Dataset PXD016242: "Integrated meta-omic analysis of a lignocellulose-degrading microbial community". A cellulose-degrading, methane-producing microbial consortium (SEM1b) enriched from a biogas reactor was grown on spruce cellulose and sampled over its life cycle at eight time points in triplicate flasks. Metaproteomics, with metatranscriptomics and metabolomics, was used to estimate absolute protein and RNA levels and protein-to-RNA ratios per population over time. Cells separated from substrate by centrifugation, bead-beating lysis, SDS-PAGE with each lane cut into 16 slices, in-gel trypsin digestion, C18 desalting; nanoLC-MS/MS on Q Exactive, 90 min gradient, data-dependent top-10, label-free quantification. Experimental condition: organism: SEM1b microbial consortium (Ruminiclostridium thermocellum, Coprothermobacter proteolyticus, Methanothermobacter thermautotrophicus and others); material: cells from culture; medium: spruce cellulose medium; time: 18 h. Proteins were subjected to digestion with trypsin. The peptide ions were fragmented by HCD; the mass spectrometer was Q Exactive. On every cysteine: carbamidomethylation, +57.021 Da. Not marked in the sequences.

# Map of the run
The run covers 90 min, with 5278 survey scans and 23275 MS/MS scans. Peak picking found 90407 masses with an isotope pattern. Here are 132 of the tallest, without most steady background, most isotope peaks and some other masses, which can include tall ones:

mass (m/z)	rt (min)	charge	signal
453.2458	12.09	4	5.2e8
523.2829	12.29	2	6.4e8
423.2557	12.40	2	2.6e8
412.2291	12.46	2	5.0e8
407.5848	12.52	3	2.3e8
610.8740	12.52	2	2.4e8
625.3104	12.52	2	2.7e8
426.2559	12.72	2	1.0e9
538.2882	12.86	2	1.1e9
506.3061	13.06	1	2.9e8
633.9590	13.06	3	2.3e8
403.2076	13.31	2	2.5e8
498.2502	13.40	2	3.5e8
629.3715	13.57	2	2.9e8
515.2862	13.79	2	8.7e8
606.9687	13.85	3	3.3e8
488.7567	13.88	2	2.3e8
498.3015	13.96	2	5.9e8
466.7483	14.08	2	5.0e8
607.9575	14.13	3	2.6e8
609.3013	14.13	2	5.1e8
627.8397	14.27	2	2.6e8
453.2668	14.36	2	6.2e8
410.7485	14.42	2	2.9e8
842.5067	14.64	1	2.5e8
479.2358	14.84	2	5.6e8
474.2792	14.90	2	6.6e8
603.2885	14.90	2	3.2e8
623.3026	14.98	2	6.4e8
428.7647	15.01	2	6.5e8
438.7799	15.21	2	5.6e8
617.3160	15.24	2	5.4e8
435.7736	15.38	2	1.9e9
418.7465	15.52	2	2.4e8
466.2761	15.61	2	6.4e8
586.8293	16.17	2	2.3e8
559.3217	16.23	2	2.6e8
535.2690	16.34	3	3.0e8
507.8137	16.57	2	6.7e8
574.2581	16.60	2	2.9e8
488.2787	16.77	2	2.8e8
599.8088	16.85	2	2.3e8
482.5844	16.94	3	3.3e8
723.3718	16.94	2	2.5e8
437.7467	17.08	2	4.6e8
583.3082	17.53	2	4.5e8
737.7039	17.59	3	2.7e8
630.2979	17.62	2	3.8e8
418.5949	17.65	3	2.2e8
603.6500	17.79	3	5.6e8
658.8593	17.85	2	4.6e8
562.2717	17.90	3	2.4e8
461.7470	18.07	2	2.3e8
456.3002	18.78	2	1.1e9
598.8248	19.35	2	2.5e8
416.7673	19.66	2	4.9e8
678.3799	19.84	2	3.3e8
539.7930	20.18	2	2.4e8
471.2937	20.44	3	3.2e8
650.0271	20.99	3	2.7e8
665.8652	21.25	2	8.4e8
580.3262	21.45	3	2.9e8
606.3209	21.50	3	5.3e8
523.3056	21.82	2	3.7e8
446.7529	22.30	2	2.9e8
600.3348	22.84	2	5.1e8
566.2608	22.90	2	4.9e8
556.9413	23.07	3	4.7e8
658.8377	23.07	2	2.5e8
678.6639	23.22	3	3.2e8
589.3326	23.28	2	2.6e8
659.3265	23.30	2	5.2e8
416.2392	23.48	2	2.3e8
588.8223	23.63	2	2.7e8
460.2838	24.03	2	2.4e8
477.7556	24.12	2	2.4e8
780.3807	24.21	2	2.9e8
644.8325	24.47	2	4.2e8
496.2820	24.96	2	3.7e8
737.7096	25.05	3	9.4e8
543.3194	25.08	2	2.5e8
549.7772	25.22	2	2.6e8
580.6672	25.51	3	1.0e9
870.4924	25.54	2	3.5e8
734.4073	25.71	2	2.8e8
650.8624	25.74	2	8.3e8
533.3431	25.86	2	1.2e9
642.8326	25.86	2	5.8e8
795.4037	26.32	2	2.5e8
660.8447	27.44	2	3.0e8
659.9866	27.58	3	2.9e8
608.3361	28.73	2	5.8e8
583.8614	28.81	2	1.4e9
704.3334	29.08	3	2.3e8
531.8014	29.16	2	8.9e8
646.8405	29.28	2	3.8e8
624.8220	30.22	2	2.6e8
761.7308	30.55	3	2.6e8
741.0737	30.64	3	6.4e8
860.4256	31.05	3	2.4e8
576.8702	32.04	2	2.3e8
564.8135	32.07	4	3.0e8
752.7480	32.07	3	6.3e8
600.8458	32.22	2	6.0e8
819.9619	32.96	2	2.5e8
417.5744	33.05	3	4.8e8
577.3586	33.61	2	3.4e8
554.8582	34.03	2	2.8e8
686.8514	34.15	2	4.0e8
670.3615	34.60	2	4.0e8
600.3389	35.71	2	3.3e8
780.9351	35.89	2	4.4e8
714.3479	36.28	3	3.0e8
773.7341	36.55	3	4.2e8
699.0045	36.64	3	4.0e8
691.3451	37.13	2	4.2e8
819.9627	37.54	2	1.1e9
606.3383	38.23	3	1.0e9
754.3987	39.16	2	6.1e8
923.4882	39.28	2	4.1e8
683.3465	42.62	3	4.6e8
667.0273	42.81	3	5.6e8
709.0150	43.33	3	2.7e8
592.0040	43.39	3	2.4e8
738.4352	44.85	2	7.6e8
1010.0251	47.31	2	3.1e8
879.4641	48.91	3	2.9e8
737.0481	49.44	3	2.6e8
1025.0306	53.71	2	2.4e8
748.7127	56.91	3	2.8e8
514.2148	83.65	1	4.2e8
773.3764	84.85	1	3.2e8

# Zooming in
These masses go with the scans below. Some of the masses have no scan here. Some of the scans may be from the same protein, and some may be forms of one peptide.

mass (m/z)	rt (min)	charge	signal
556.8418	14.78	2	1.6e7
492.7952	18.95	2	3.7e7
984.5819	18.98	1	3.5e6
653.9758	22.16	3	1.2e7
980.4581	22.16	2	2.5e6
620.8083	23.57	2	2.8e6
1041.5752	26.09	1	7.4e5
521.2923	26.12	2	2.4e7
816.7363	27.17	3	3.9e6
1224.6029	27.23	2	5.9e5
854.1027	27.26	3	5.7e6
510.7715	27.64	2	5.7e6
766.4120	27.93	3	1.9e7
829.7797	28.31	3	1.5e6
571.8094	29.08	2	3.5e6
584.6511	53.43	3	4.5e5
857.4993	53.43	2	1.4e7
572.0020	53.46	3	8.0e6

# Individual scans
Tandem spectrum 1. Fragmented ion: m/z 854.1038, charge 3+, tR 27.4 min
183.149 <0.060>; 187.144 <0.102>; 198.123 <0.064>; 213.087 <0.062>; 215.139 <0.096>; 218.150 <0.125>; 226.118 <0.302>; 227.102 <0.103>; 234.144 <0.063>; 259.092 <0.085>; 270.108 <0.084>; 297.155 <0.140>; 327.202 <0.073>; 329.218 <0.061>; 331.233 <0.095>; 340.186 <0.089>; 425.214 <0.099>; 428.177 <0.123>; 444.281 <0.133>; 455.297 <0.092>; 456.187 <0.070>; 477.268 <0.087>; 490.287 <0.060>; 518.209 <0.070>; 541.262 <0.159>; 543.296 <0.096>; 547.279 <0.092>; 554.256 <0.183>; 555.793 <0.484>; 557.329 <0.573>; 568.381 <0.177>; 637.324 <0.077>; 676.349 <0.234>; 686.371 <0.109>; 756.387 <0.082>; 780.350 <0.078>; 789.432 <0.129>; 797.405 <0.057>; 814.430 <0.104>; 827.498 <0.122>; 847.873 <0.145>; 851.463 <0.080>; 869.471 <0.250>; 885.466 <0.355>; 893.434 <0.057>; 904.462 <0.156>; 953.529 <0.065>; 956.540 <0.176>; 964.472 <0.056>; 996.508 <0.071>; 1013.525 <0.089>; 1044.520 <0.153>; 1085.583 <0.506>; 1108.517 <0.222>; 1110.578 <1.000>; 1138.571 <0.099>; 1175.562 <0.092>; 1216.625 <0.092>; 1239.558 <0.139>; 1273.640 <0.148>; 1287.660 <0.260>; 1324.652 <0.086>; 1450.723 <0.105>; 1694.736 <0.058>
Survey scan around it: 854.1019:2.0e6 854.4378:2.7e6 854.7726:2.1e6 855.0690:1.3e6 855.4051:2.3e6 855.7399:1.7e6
Ions assigned:
* 218.150 = y2
* 331.233 = y3
* 557.329 = y5
* 686.371 = y6
* 814.430 = y7
* 885.466 = y8
* 1013.525 = y9
* 1110.578 = y10
* 555.793 = y10^2
* 1273.640 = y11
* 637.324 = y11^2
* 455.297 = b4
* 568.381 = b5
* 827.498 = b8
* 956.540 = b9
* 1085.583 = b10
* 543.296 = b10^2
* 1216.625 = b11
* 1287.660 = b12
* 1450.723 = b13
* 797.405 = y7-17
* 996.508 = y9-17
* 547.279 = y10-17^2
* 198.123 = PQ-28 internal
* 226.118 = PQ internal
* 227.102 = EP internal
* 259.092 = EE internal
* 297.155 = PQA internal
* 327.202 = INV internal
* 340.186 = PEL internal
* 425.214 = PQAQ internal
* 554.256 = PQAQE internal
Hits:
* KINVISTAEEMAYPQAQEPELAK, probability 0.99
Source protein: 2,4-diaminopentanoate:NAD(P)+ oxidoreductase (SAMN05660923_00499, A0A1H2SQ70, Tepidimicrobium xylanilyticum)
Another precursor seems to contribute: KTVPSDQIPDGWMGM[Oxidation]DIGEETIK [z=3] - b3 329.218, y4 490.287, y6 676.349, b7 756.387, y7 789.432, b8 869.471, y8 904.462, y10 1108.517, b11 1138.571, y11 1239.558, b12 1324.652, y15 1694.736

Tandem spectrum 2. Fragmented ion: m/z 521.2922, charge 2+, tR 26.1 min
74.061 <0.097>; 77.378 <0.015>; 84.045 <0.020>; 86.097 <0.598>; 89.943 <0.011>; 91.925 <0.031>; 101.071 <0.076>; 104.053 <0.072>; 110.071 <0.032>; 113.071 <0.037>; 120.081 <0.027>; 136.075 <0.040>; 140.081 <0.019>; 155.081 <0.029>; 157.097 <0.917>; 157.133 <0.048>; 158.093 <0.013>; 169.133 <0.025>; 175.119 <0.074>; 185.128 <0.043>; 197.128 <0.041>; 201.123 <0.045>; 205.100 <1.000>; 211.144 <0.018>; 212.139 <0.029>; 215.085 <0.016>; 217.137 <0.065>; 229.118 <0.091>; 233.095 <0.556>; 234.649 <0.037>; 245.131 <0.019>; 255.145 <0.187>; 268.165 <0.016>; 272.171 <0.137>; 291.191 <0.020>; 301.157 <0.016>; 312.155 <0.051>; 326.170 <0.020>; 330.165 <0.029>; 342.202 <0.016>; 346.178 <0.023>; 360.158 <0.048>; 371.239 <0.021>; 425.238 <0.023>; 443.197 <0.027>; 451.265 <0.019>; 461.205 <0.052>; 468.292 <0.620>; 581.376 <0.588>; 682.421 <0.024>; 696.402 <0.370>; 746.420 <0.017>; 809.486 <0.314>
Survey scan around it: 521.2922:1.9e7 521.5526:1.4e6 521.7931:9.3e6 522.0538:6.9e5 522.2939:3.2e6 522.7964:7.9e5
Ions assigned:
* 175.119 = y1
* 272.171 = y2
* 371.239 = y3
* 468.292 = y4
* 234.649 = y4^2
* 581.376 = y5
* 291.191 = y5^2
* 696.402 = y6
* 809.486 = y7
* 233.095 = b2
* 346.178 = b3
* 461.205 = b4
* 158.093 = y1-17
* 255.145 = y2-17
* 451.265 = y4-17
* 215.085 = b2-18
* 443.197 = b4-18
* 74.061 = a1
* 205.100 = a2
* 169.133 = PV-28 internal
* 197.128 = PV internal
* 201.123 = ID-28 internal
* 211.144 = LP internal
* 217.137 = MI-28 internal
* 229.118 = ID internal
* 245.131 = MI internal
* 326.170 = DLP internal
* 342.202 = IDL internal
* 360.158 = MID internal
* 425.238 = DLPV internal
* 86.097 = imm(L/I)
* 104.053 = imm(M)
Hits:
* TMIDLPVPR, probability 0.99
Source protein: 2,4-diaminopentanoate:NAD(P)+ oxidoreductase (SAMN05660923_00499, A0A1H2SQ70, Tepidimicrobium xylanilyticum)

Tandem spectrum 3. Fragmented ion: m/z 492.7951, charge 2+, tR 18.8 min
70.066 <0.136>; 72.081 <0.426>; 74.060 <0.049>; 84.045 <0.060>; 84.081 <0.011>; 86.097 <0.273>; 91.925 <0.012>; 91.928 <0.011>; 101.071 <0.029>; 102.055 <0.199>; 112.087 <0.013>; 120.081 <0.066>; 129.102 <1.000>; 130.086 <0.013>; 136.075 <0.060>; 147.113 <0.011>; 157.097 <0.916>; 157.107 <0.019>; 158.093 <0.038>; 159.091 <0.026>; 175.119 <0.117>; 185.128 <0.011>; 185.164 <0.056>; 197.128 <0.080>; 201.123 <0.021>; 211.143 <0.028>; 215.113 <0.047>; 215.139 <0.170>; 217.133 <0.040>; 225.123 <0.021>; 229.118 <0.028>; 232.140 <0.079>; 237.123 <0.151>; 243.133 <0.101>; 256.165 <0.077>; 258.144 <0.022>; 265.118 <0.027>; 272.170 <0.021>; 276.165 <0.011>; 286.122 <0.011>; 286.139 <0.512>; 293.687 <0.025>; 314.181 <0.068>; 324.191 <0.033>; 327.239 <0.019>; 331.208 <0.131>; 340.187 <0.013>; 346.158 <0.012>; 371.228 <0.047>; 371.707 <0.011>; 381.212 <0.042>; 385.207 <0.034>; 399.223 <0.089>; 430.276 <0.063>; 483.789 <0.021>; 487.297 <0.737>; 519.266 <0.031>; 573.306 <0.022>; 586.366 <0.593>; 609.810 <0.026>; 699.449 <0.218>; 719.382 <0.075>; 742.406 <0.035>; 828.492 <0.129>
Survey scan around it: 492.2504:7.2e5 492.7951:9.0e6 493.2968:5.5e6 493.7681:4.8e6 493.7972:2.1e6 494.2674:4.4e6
Ions assigned:
* 175.119 = y1
* 232.140 = y2
* 331.208 = y3
* 430.276 = y4
* 487.297 = y5
* 586.366 = y6
* 293.687 = y6^2
* 699.449 = y7
* 828.492 = y8
* 157.097 = b2
* 286.139 = b3
* 399.223 = b4
* 157.107 = y1-18
* 158.093 = y1-17
* 215.113 = y2-17
* 314.181 = y3-17
* 381.212 = b4-18
* 129.102 = a2
* 258.144 = a3
* 371.228 = a4
* 483.789 = p-18^2
* 201.123 = VE-28 internal
* 215.139 = EI-28 internal
* 225.123 = EI-18 internal
* 229.118 = VE internal
* 243.133 = EI internal
* 256.165 = VGV internal
* 72.081 = imm(V)
* 84.045 = imm(E-18)
* 86.097 = imm(L/I)
* 102.055 = imm(E)
* 112.087 = imm(R-17)
Hits:
* GVEIVGVVGR, probability 0.99
Source protein: 2,4-diaminopentanoate:NAD(P)+ oxidoreductase (SAMN05660923_00499, A0A1H2SQ70, Tepidimicrobium xylanilyticum)

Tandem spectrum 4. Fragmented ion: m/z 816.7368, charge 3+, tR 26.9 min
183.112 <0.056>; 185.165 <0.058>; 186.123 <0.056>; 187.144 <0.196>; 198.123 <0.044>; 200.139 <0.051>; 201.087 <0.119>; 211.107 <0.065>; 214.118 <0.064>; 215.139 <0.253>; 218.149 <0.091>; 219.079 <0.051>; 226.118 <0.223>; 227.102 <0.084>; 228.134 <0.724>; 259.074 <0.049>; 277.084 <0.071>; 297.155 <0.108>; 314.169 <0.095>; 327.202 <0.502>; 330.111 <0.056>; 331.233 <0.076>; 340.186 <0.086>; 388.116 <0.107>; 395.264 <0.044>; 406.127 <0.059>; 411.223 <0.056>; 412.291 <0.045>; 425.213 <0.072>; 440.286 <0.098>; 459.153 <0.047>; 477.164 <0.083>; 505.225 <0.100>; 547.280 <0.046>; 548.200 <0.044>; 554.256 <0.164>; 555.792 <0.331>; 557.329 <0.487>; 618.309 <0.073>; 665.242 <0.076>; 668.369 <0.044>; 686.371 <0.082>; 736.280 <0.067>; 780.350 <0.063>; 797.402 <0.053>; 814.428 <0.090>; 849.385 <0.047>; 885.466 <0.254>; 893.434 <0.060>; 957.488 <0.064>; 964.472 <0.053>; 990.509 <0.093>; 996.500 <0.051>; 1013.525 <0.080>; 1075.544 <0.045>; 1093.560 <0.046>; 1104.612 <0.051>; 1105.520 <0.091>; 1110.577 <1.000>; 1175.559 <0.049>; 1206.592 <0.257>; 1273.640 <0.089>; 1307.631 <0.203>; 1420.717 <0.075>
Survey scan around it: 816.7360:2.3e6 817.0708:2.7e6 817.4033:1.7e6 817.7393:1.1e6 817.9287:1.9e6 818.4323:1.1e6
Against scan 1, this peptide measures about 112.10 Da lighter. Shared peaks include scan 1's y5, y6, y7, y8, y9, y10, y10^2 and y11. Shifted by that mass: scan 1's b12 to 1175.559 (b11 here).
Ions assigned:
* 218.149 = y2
* 331.233 = y3
* 557.329 = y5
* 686.371 = y6
* 814.428 = y7
* 885.466 = y8
* 1013.525 = y9
* 1110.577 = y10
* 555.792 = y10^2
* 1273.640 = y11
* 228.134 = b2
* 327.202 = b3
* 440.286 = b4
* 957.488 = b9
* 1175.559 = b11
* 797.402 = y7-17
* 996.500 = y9-17
* 1093.560 = y10-17
* 547.280 = y10-17^2
* 211.107 = b2-17
* 200.139 = a2
* 412.291 = a4
* 186.123 = NV-28 internal
* 198.123 = PQ-28 internal
* 201.087 = AE internal
* 214.118 = NV internal
* 219.079 = M[Oxidation]A internal
* 226.118 = PQ internal
* 227.102 = EP internal
* 259.074 = EM[Oxidation]-18 internal
* 277.084 = EM[Oxidation] internal
* 297.155 = PQA internal
* 314.169 = ELA internal
* 340.186 = PEL internal
* 388.116 = EEM[Oxidation]-18 internal
* 406.127 = EEM[Oxidation] internal
* 411.223 = PELA internal
* 425.213 = PQAQ internal
* 477.164 = AEEM[Oxidation] internal
* 554.256 = PQAQE internal
Hits:
* INVISTAEEM[Oxidation]AYPQAQEPELAK, probability 0.99
Source protein: 2,4-diaminopentanoate:NAD(P)+ oxidoreductase (SAMN05660923_00499, A0A1H2SQ70, Tepidimicrobium xylanilyticum)

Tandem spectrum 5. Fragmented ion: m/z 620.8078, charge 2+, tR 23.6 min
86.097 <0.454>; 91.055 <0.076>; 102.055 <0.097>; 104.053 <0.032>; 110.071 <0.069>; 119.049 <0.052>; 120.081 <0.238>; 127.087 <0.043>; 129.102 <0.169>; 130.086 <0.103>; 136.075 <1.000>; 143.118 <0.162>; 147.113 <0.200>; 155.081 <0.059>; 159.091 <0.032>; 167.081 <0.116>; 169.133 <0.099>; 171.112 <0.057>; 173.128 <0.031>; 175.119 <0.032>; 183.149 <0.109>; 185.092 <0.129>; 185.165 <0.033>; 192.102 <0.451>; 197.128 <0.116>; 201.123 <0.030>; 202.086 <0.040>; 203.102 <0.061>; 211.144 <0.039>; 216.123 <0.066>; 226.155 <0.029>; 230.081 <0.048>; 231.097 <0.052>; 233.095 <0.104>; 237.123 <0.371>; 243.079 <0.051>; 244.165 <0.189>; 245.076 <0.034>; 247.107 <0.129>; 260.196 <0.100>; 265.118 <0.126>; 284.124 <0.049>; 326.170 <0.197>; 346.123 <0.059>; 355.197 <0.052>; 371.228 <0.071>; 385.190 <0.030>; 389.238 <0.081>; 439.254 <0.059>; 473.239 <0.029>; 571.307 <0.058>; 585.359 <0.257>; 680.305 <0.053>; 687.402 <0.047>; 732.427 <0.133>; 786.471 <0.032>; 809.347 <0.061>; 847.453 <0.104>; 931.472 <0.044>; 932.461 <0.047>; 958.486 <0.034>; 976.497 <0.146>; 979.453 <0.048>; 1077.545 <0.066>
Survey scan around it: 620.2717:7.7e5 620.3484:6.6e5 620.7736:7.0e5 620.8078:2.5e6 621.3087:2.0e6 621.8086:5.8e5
Ions assigned:
* 147.113 = y1
* 260.196 = y2
* 389.238 = y3
* 585.359 = y5
* 732.427 = y6
* 847.453 = y7
* 976.497 = y8
* 1077.545 = y9
* 265.118 = b2
* 129.102 = y1-18
* 130.086 = y1-17
* 371.228 = y3-18
* 958.486 = y8-18
* 247.107 = b2-18
* 237.123 = a2
* 169.133 = PV-28 internal
* 197.128 = PV internal
* 203.102 = TE-28 internal
* 231.097 = TE internal
* 245.076 = ED internal
* 326.170 = PVE internal
* 346.123 = TED internal
* 439.254 = PVEL internal
* 473.239 = FPVE internal
* 86.097 = imm(L/I)
* 102.055 = imm(E)
* 120.081 = imm(F)
* 136.075 = imm(Y)
Hits:
* YTEDFPVELK, probability 0.99
Source protein: 4Fe-4S binding protein (HA285_02875, A0A7J4MV37, Methanothermobacter thermautotrophicus)

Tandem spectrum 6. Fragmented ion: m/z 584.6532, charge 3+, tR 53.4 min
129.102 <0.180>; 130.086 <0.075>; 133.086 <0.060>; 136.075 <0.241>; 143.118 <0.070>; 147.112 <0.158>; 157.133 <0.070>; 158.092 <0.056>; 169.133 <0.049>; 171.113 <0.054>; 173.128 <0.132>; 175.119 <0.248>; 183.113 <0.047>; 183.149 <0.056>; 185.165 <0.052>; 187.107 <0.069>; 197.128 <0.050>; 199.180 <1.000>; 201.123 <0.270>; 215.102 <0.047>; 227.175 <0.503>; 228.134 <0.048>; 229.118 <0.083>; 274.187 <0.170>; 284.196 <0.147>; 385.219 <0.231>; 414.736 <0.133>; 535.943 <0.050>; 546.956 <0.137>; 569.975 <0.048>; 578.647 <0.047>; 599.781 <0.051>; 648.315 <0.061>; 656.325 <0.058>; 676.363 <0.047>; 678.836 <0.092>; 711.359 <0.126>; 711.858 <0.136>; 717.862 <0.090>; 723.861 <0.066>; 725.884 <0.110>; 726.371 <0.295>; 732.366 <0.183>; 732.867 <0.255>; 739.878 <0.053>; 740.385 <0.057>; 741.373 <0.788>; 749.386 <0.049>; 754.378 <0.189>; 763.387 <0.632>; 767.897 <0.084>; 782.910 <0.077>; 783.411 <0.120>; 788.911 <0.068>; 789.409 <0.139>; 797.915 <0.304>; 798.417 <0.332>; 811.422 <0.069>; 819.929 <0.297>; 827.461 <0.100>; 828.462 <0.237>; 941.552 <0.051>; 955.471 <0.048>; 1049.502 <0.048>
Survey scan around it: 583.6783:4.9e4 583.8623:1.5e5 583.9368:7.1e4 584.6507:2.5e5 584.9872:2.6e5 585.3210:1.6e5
Ions assigned: -
Hits: none found

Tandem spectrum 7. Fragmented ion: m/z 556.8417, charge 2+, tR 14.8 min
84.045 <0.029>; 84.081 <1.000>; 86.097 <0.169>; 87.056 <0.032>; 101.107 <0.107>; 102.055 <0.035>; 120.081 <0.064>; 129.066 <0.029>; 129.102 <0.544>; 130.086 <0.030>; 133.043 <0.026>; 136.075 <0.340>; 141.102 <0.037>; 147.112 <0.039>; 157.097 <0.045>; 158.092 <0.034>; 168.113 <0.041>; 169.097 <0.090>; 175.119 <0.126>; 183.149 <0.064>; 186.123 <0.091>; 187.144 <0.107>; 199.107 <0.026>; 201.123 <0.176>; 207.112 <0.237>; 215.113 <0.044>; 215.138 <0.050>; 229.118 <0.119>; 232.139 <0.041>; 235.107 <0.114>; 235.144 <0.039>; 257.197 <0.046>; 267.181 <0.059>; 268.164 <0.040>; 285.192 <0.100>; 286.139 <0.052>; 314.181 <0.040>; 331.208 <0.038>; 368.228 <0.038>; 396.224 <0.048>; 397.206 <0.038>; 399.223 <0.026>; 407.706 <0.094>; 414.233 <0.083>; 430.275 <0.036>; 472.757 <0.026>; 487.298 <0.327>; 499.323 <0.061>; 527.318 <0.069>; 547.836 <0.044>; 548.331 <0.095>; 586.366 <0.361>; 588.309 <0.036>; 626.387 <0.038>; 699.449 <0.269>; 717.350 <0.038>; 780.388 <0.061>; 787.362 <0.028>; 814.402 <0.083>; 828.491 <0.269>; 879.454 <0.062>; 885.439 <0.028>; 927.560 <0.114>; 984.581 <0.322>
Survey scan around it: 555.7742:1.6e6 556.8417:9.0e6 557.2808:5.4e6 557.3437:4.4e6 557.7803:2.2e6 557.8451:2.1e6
Compared with scan 3, the neutral mass is about 128.09 Da heavier. Recurring here: that scan's y1, y2, y3, y4, y5, y6, y7 and y8. Shifted by that mass: scan 3's b2 to 285.192 (b3 here), b3 to 414.233 (b4 here), b4 to 527.318 (b5 here).
Ions assigned:
* 175.119 = y1
* 232.139 = y2
* 331.208 = y3
* 430.275 = y4
* 487.298 = y5
* 586.366 = y6
* 699.449 = y7
* 828.491 = y8
* 927.560 = y9
* 984.581 = y10
* 186.123 = b2
* 285.192 = b3
* 414.233 = b4
* 527.318 = b5
* 626.387 = b6
* 158.092 = y1-17
* 215.113 = y2-17
* 314.181 = y3-17
* 168.113 = b2-18
* 169.097 = b2-17
* 267.181 = b3-18
* 268.164 = b3-17
* 396.224 = b4-18
* 397.206 = b4-17
* 101.107 = a1
* 257.197 = a3
* 499.323 = a5
* 547.836 = p-18^2
* 548.331 = p-17^2
* 129.102 = GV-28 internal
* 157.097 = GV internal
* 286.139 = GVE internal
* 399.223 = GVEI internal
* 84.045 = imm(E-18)
* 84.081 = imm(K-17)
* 86.097 = imm(L/I)
* 102.055 = imm(E)
Hits:
* KGVEIVGVVGR, probability 0.99
Source protein: 2,4-diaminopentanoate:NAD(P)+ oxidoreductase (SAMN05660923_00499, A0A1H2SQ70, Tepidimicrobium xylanilyticum)
Another precursor seems to contribute: DIAPEADNLR [z=2] - b2 229.118, y5 588.309, y6 717.350, y7 814.402, y8 885.439

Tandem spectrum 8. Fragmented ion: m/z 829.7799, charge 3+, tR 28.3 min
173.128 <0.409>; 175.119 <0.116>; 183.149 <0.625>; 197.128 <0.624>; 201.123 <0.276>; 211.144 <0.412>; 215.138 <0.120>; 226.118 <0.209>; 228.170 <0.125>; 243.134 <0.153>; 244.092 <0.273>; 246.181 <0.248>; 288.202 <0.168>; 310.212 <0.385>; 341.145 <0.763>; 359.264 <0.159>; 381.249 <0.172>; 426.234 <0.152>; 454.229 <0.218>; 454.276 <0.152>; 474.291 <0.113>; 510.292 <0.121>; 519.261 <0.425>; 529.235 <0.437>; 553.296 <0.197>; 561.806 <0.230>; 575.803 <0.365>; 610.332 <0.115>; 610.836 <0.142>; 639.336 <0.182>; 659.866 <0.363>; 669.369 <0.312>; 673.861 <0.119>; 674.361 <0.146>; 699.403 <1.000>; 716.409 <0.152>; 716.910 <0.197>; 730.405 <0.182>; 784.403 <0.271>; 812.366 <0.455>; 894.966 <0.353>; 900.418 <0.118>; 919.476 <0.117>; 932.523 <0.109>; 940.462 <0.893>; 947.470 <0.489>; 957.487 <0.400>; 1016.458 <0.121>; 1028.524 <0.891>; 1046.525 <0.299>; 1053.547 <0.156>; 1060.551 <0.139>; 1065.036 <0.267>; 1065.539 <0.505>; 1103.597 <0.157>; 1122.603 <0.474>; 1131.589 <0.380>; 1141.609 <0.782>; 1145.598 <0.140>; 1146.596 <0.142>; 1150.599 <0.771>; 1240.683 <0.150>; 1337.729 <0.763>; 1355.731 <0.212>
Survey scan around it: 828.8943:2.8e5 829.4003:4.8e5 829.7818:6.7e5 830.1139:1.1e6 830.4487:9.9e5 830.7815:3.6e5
Ions assigned:
* 246.181 = y2
* 359.264 = y3
* 474.291 = y4
* 699.403 = y6
* 957.487 = y8
* 1028.524 = y9
* 1141.609 = y10
* 1240.683 = y11
* 1337.729 = y12
* 669.369 = y12^2
* 244.092 = b2
* 529.235 = b4
* 812.366 = b6
* 940.462 = b7
* 519.261 = b8^2
* 1150.599 = b9
* 575.803 = b9^2
* 673.861 = b11^2
* 730.405 = b12^2
* 894.966 = b15^2
* 1065.036 = b18^2
* 228.170 = y2-18
* 716.910 = y13-18^2
* 1122.603 = a9
* 183.149 = PL-28 internal
* 197.128 = PV internal
* 211.144 = PL internal
* 226.118 = PQ internal
* 310.212 = LPV internal
* 341.145 = PQD internal
* 381.249 = PVLA internal
* 454.229 = PQDI internal
* 510.292 = PVLAE internal
* 553.296 = PQDIV internal
* 639.336 = PVLAEE internal
* 674.361 = b11^2+i
* 1065.539 = b18^2+i
Hits:
* DQERPWKPLPVLAEEPQDIVK, probability 0.99
Source protein: 4Fe-4S binding protein (HA285_02875, A0A7J4MV37, Methanothermobacter thermautotrophicus)

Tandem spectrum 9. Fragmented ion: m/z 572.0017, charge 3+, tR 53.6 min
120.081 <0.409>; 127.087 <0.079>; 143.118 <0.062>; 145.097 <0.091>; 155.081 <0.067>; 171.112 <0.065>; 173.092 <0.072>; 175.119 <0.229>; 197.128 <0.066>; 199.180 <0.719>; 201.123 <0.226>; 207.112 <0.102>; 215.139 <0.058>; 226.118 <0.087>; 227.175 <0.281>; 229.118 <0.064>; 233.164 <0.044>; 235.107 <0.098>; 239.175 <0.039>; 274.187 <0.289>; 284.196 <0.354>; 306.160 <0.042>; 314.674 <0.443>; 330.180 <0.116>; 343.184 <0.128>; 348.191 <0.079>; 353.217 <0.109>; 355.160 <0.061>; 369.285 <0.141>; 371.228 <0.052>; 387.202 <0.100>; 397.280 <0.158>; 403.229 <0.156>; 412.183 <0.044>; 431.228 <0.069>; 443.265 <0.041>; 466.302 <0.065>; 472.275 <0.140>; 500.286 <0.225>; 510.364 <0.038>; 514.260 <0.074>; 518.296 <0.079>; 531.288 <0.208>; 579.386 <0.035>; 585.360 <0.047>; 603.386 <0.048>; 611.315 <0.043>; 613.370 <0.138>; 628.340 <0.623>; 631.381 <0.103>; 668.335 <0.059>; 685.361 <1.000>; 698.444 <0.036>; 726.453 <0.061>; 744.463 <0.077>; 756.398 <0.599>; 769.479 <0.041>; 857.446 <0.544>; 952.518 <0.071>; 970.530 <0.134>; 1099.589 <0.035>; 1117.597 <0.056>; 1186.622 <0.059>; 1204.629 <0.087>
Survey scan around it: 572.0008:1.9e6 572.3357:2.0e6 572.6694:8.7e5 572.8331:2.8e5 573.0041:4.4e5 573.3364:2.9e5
Ions assigned:
* 175.119 = y1
* 274.187 = y2
* 403.229 = y3
* 531.288 = y4
* 628.340 = y5
* 314.674 = y5^2
* 685.361 = y6
* 343.184 = y6^2
* 756.398 = y7
* 857.446 = y8
* 970.530 = y9
* 1117.597 = y10
* 1204.629 = y11
* 227.175 = b2
* 284.196 = b3
* 397.280 = b4
* 510.364 = b5
* 744.463 = b7
* 514.260 = y4-17
* 611.315 = y5-17
* 306.160 = y5-17^2
* 668.335 = y6-17
* 952.518 = y9-18
* 1099.589 = y10-18
* 1186.622 = y11-18
* 579.386 = b6-18
* 726.453 = b7-18
* 199.180 = a2
* 369.285 = a4
* 127.087 = GP-28 internal
* 143.118 = LG-28 internal
* 145.097 = TA-28 internal
* 155.081 = GP internal
* 171.112 = LG internal
* 173.092 = TA internal
* 197.128 = LT-18 internal
* 201.123 = IS internal
* 207.112 = SF-28 internal
* 215.139 = LT internal
* 226.118 = PQ internal
* 229.118 = EV internal
* 235.107 = SF internal
* 330.180 = ISF-18 internal
* 348.191 = ISF internal
* 355.160 = PQE internal
* 371.228 = GLIS internal
* 412.183 = GPQE internal
* 120.081 = imm(F)
Hits:
* LLGLISFLTAGPQEVR, probability 0.99
Source protein: Ribosome-binding ATPase YchF (ychF, A3DDT2, Acetivibrio thermocellus)

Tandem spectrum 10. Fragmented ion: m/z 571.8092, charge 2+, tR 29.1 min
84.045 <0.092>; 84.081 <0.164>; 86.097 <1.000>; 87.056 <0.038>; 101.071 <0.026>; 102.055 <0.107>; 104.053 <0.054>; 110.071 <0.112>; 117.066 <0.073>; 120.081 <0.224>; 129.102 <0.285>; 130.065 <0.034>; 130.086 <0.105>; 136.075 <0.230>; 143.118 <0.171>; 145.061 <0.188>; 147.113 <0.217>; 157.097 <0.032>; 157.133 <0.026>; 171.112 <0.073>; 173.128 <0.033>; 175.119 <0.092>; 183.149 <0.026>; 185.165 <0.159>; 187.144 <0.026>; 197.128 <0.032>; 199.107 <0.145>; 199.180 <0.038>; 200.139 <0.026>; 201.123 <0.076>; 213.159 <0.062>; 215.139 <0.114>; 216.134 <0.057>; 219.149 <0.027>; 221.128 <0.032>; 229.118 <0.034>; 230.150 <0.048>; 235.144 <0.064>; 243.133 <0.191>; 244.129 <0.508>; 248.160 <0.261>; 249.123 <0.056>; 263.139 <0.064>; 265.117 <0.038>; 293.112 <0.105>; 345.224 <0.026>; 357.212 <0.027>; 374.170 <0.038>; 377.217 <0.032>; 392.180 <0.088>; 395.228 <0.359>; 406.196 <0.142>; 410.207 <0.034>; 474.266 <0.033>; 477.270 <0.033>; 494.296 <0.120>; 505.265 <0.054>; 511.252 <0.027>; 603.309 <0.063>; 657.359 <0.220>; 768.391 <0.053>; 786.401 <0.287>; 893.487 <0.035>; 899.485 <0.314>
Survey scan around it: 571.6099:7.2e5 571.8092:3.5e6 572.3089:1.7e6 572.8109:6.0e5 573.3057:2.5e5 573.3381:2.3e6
Ions assigned:
* 147.113 = y1
* 248.160 = y2
* 395.228 = y3
* 494.296 = y4
* 657.359 = y5
* 786.401 = y6
* 899.485 = y7
* 145.061 = b2
* 244.129 = b3
* 357.212 = b4
* 129.102 = y1-18
* 130.086 = y1-17
* 230.150 = y2-18
* 377.217 = y3-18
* 477.270 = y4-17
* 768.391 = y6-18
* 117.066 = a2
* 216.134 = a3
* 157.097 = GV internal
* 185.165 = VL-28 internal
* 213.159 = VL internal
* 215.139 = LE-28 internal
* 221.128 = FT-28 internal
* 235.144 = YV-28 internal
* 243.133 = LE internal
* 249.123 = FT internal
* 263.139 = YV internal
* 265.117 = EY-28 internal
* 293.112 = EY internal
* 374.170 = EYV-18 internal
* 392.180 = EYV internal
* 406.196 = LEY internal
* 410.207 = YVF internal
* 505.265 = VLEY internal
* 511.252 = YVFT internal
* 84.045 = imm(E-18)
* 84.081 = imm(K-17)
* 86.097 = imm(L/I)
* 102.055 = imm(E)
* 120.081 = imm(F)
* 136.075 = imm(Y)
Hits:
* SGVLEYVFTK, probability 0.99
Source protein: peptidylprolyl isomerase (Cthe_3165, A3DK81, Acetivibrio thermocellus)

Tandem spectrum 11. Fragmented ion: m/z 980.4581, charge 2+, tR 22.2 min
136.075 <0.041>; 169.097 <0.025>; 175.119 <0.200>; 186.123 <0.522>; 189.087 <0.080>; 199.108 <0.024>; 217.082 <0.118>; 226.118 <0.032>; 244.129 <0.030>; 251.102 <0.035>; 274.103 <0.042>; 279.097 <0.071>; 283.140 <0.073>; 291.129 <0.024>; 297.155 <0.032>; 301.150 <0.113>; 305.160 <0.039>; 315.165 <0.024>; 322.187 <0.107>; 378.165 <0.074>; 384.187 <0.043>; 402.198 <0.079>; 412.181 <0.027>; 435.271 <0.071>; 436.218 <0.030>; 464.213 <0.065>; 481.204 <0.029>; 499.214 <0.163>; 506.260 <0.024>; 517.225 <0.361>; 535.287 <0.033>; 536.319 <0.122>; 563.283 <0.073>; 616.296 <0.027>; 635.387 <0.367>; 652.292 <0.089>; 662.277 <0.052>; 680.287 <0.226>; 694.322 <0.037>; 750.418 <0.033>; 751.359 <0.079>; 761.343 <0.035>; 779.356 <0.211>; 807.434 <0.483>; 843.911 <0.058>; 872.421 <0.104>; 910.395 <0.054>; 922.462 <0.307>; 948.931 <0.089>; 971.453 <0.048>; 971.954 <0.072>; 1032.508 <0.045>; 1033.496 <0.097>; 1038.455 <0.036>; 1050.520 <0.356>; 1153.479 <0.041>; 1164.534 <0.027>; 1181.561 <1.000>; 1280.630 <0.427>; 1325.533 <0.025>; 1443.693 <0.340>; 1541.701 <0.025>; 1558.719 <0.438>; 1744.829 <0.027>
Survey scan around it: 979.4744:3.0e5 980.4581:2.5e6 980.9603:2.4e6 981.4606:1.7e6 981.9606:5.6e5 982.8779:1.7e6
Ions assigned:
* 175.119 = y1
* 322.187 = y2
* 435.271 = y3
* 536.319 = y4
* 635.387 = y5
* 750.418 = y6
* 807.434 = y7
* 922.462 = y8
* 1050.520 = y9
* 1181.561 = y10
* 1280.630 = y11
* 1443.693 = y12
* 1558.719 = y13
* 843.911 = y14^2
* 872.421 = y15^2
* 217.082 = b2
* 274.103 = b3
* 402.198 = b4
* 517.225 = b5
* 680.287 = b6
* 779.356 = b7
* 910.395 = b8
* 1038.455 = b9
* 1153.479 = b10
* 1325.533 = b12
* 305.160 = y2-17
* 1032.508 = y9-18
* 1033.496 = y9-17
* 1164.534 = y10-17
* 1541.701 = y13-17
* 384.187 = b4-18
* 499.214 = b5-18
* 662.277 = b6-18
* 761.343 = b7-18
* 189.087 = a2
* 652.292 = a6
* 751.359 = a7
* 971.453 = p-18^2
* 971.954 = p-17^2
* 186.123 = GK internal
* 244.129 = KD internal
* 251.102 = DY-28 internal
* 279.097 = DY internal
* 297.155 = EGK-18 internal
* 301.150 = GKD internal
* 315.165 = EGK internal
* 378.165 = DYV internal
* 464.213 = GKDY internal
* 506.260 = KDYV internal
* 136.075 = imm(Y)
Hits:
* SEGKDYVMQDGDVTLFR, probability 0.99
Source protein: Ribosome-binding ATPase YchF (ychF, A3DDT2, Acetivibrio thermocellus)

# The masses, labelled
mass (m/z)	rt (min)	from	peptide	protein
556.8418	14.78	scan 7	KGVEIVGVVGR	2,4-diaminopentanoate:NAD(P)+ oxidoreductase (A0A1H2SQ70)
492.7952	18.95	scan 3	GVEIVGVVGR	2,4-diaminopentanoate:NAD(P)+ oxidoreductase (A0A1H2SQ70)
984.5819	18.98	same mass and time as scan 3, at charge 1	GVEIVGVVGR	2,4-diaminopentanoate:NAD(P)+ oxidoreductase (A0A1H2SQ70)
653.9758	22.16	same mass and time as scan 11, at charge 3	SEGKDYVMQDGDVTLFR	ychF
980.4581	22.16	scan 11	SEGKDYVMQDGDVTLFR	ychF
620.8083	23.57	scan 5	YTEDFPVELK	4Fe-4S binding protein (A0A7J4MV37)
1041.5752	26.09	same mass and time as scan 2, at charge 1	TMIDLPVPR	2,4-diaminopentanoate:NAD(P)+ oxidoreductase (A0A1H2SQ70)
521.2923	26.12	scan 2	TMIDLPVPR	2,4-diaminopentanoate:NAD(P)+ oxidoreductase (A0A1H2SQ70)
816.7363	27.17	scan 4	INVISTAEEM[Oxidation]AYPQAQEPELAK	2,4-diaminopentanoate:NAD(P)+ oxidoreductase (A0A1H2SQ70)
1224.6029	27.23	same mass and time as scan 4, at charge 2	INVISTAEEM[Oxidation]AYPQAQEPELAK	2,4-diaminopentanoate:NAD(P)+ oxidoreductase (A0A1H2SQ70)
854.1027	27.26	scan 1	KINVISTAEEMAYPQAQEPELAK	2,4-diaminopentanoate:NAD(P)+ oxidoreductase (A0A1H2SQ70)
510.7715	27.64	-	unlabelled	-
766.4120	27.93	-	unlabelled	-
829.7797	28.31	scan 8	DQERPWKPLPVLAEEPQDIVK	4Fe-4S binding protein (A0A7J4MV37)
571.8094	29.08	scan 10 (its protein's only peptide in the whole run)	SGVLEYVFTK	peptidylprolyl isomerase (A3DK81) (rests on one peptide)
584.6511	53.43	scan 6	unlabelled	-
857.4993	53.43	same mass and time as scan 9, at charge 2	LLGLISFLTAGPQEVR	ychF
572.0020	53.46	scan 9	LLGLISFLTAGPQEVR	ychF

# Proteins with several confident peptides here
- Scans 1, 2, 3, 4 and 7: 5 peptides of 2,4-diaminopentanoate:NAD(P)+ oxidoreductase (SAMN05660923_00499, A0A1H2SQ70, Tepidimicrobium xylanilyticum). These scans cover residues 28-38, 99-121 and 329-337 of its 348 residues.
- Scans 5 and 8: 2 peptides of 4Fe-4S binding protein (HA285_02875, A0A7J4MV37, Methanothermobacter thermautotrophicus). These scans cover residues 23-32 and 315-335 of its 352 residues.
- Scans 9 and 11: 2 peptides of Ribosome-binding ATPase YchF (ychF, A3DDT2, Acetivibrio thermocellus). These scans cover residues 277-292 and 345-361 of its 364 residues.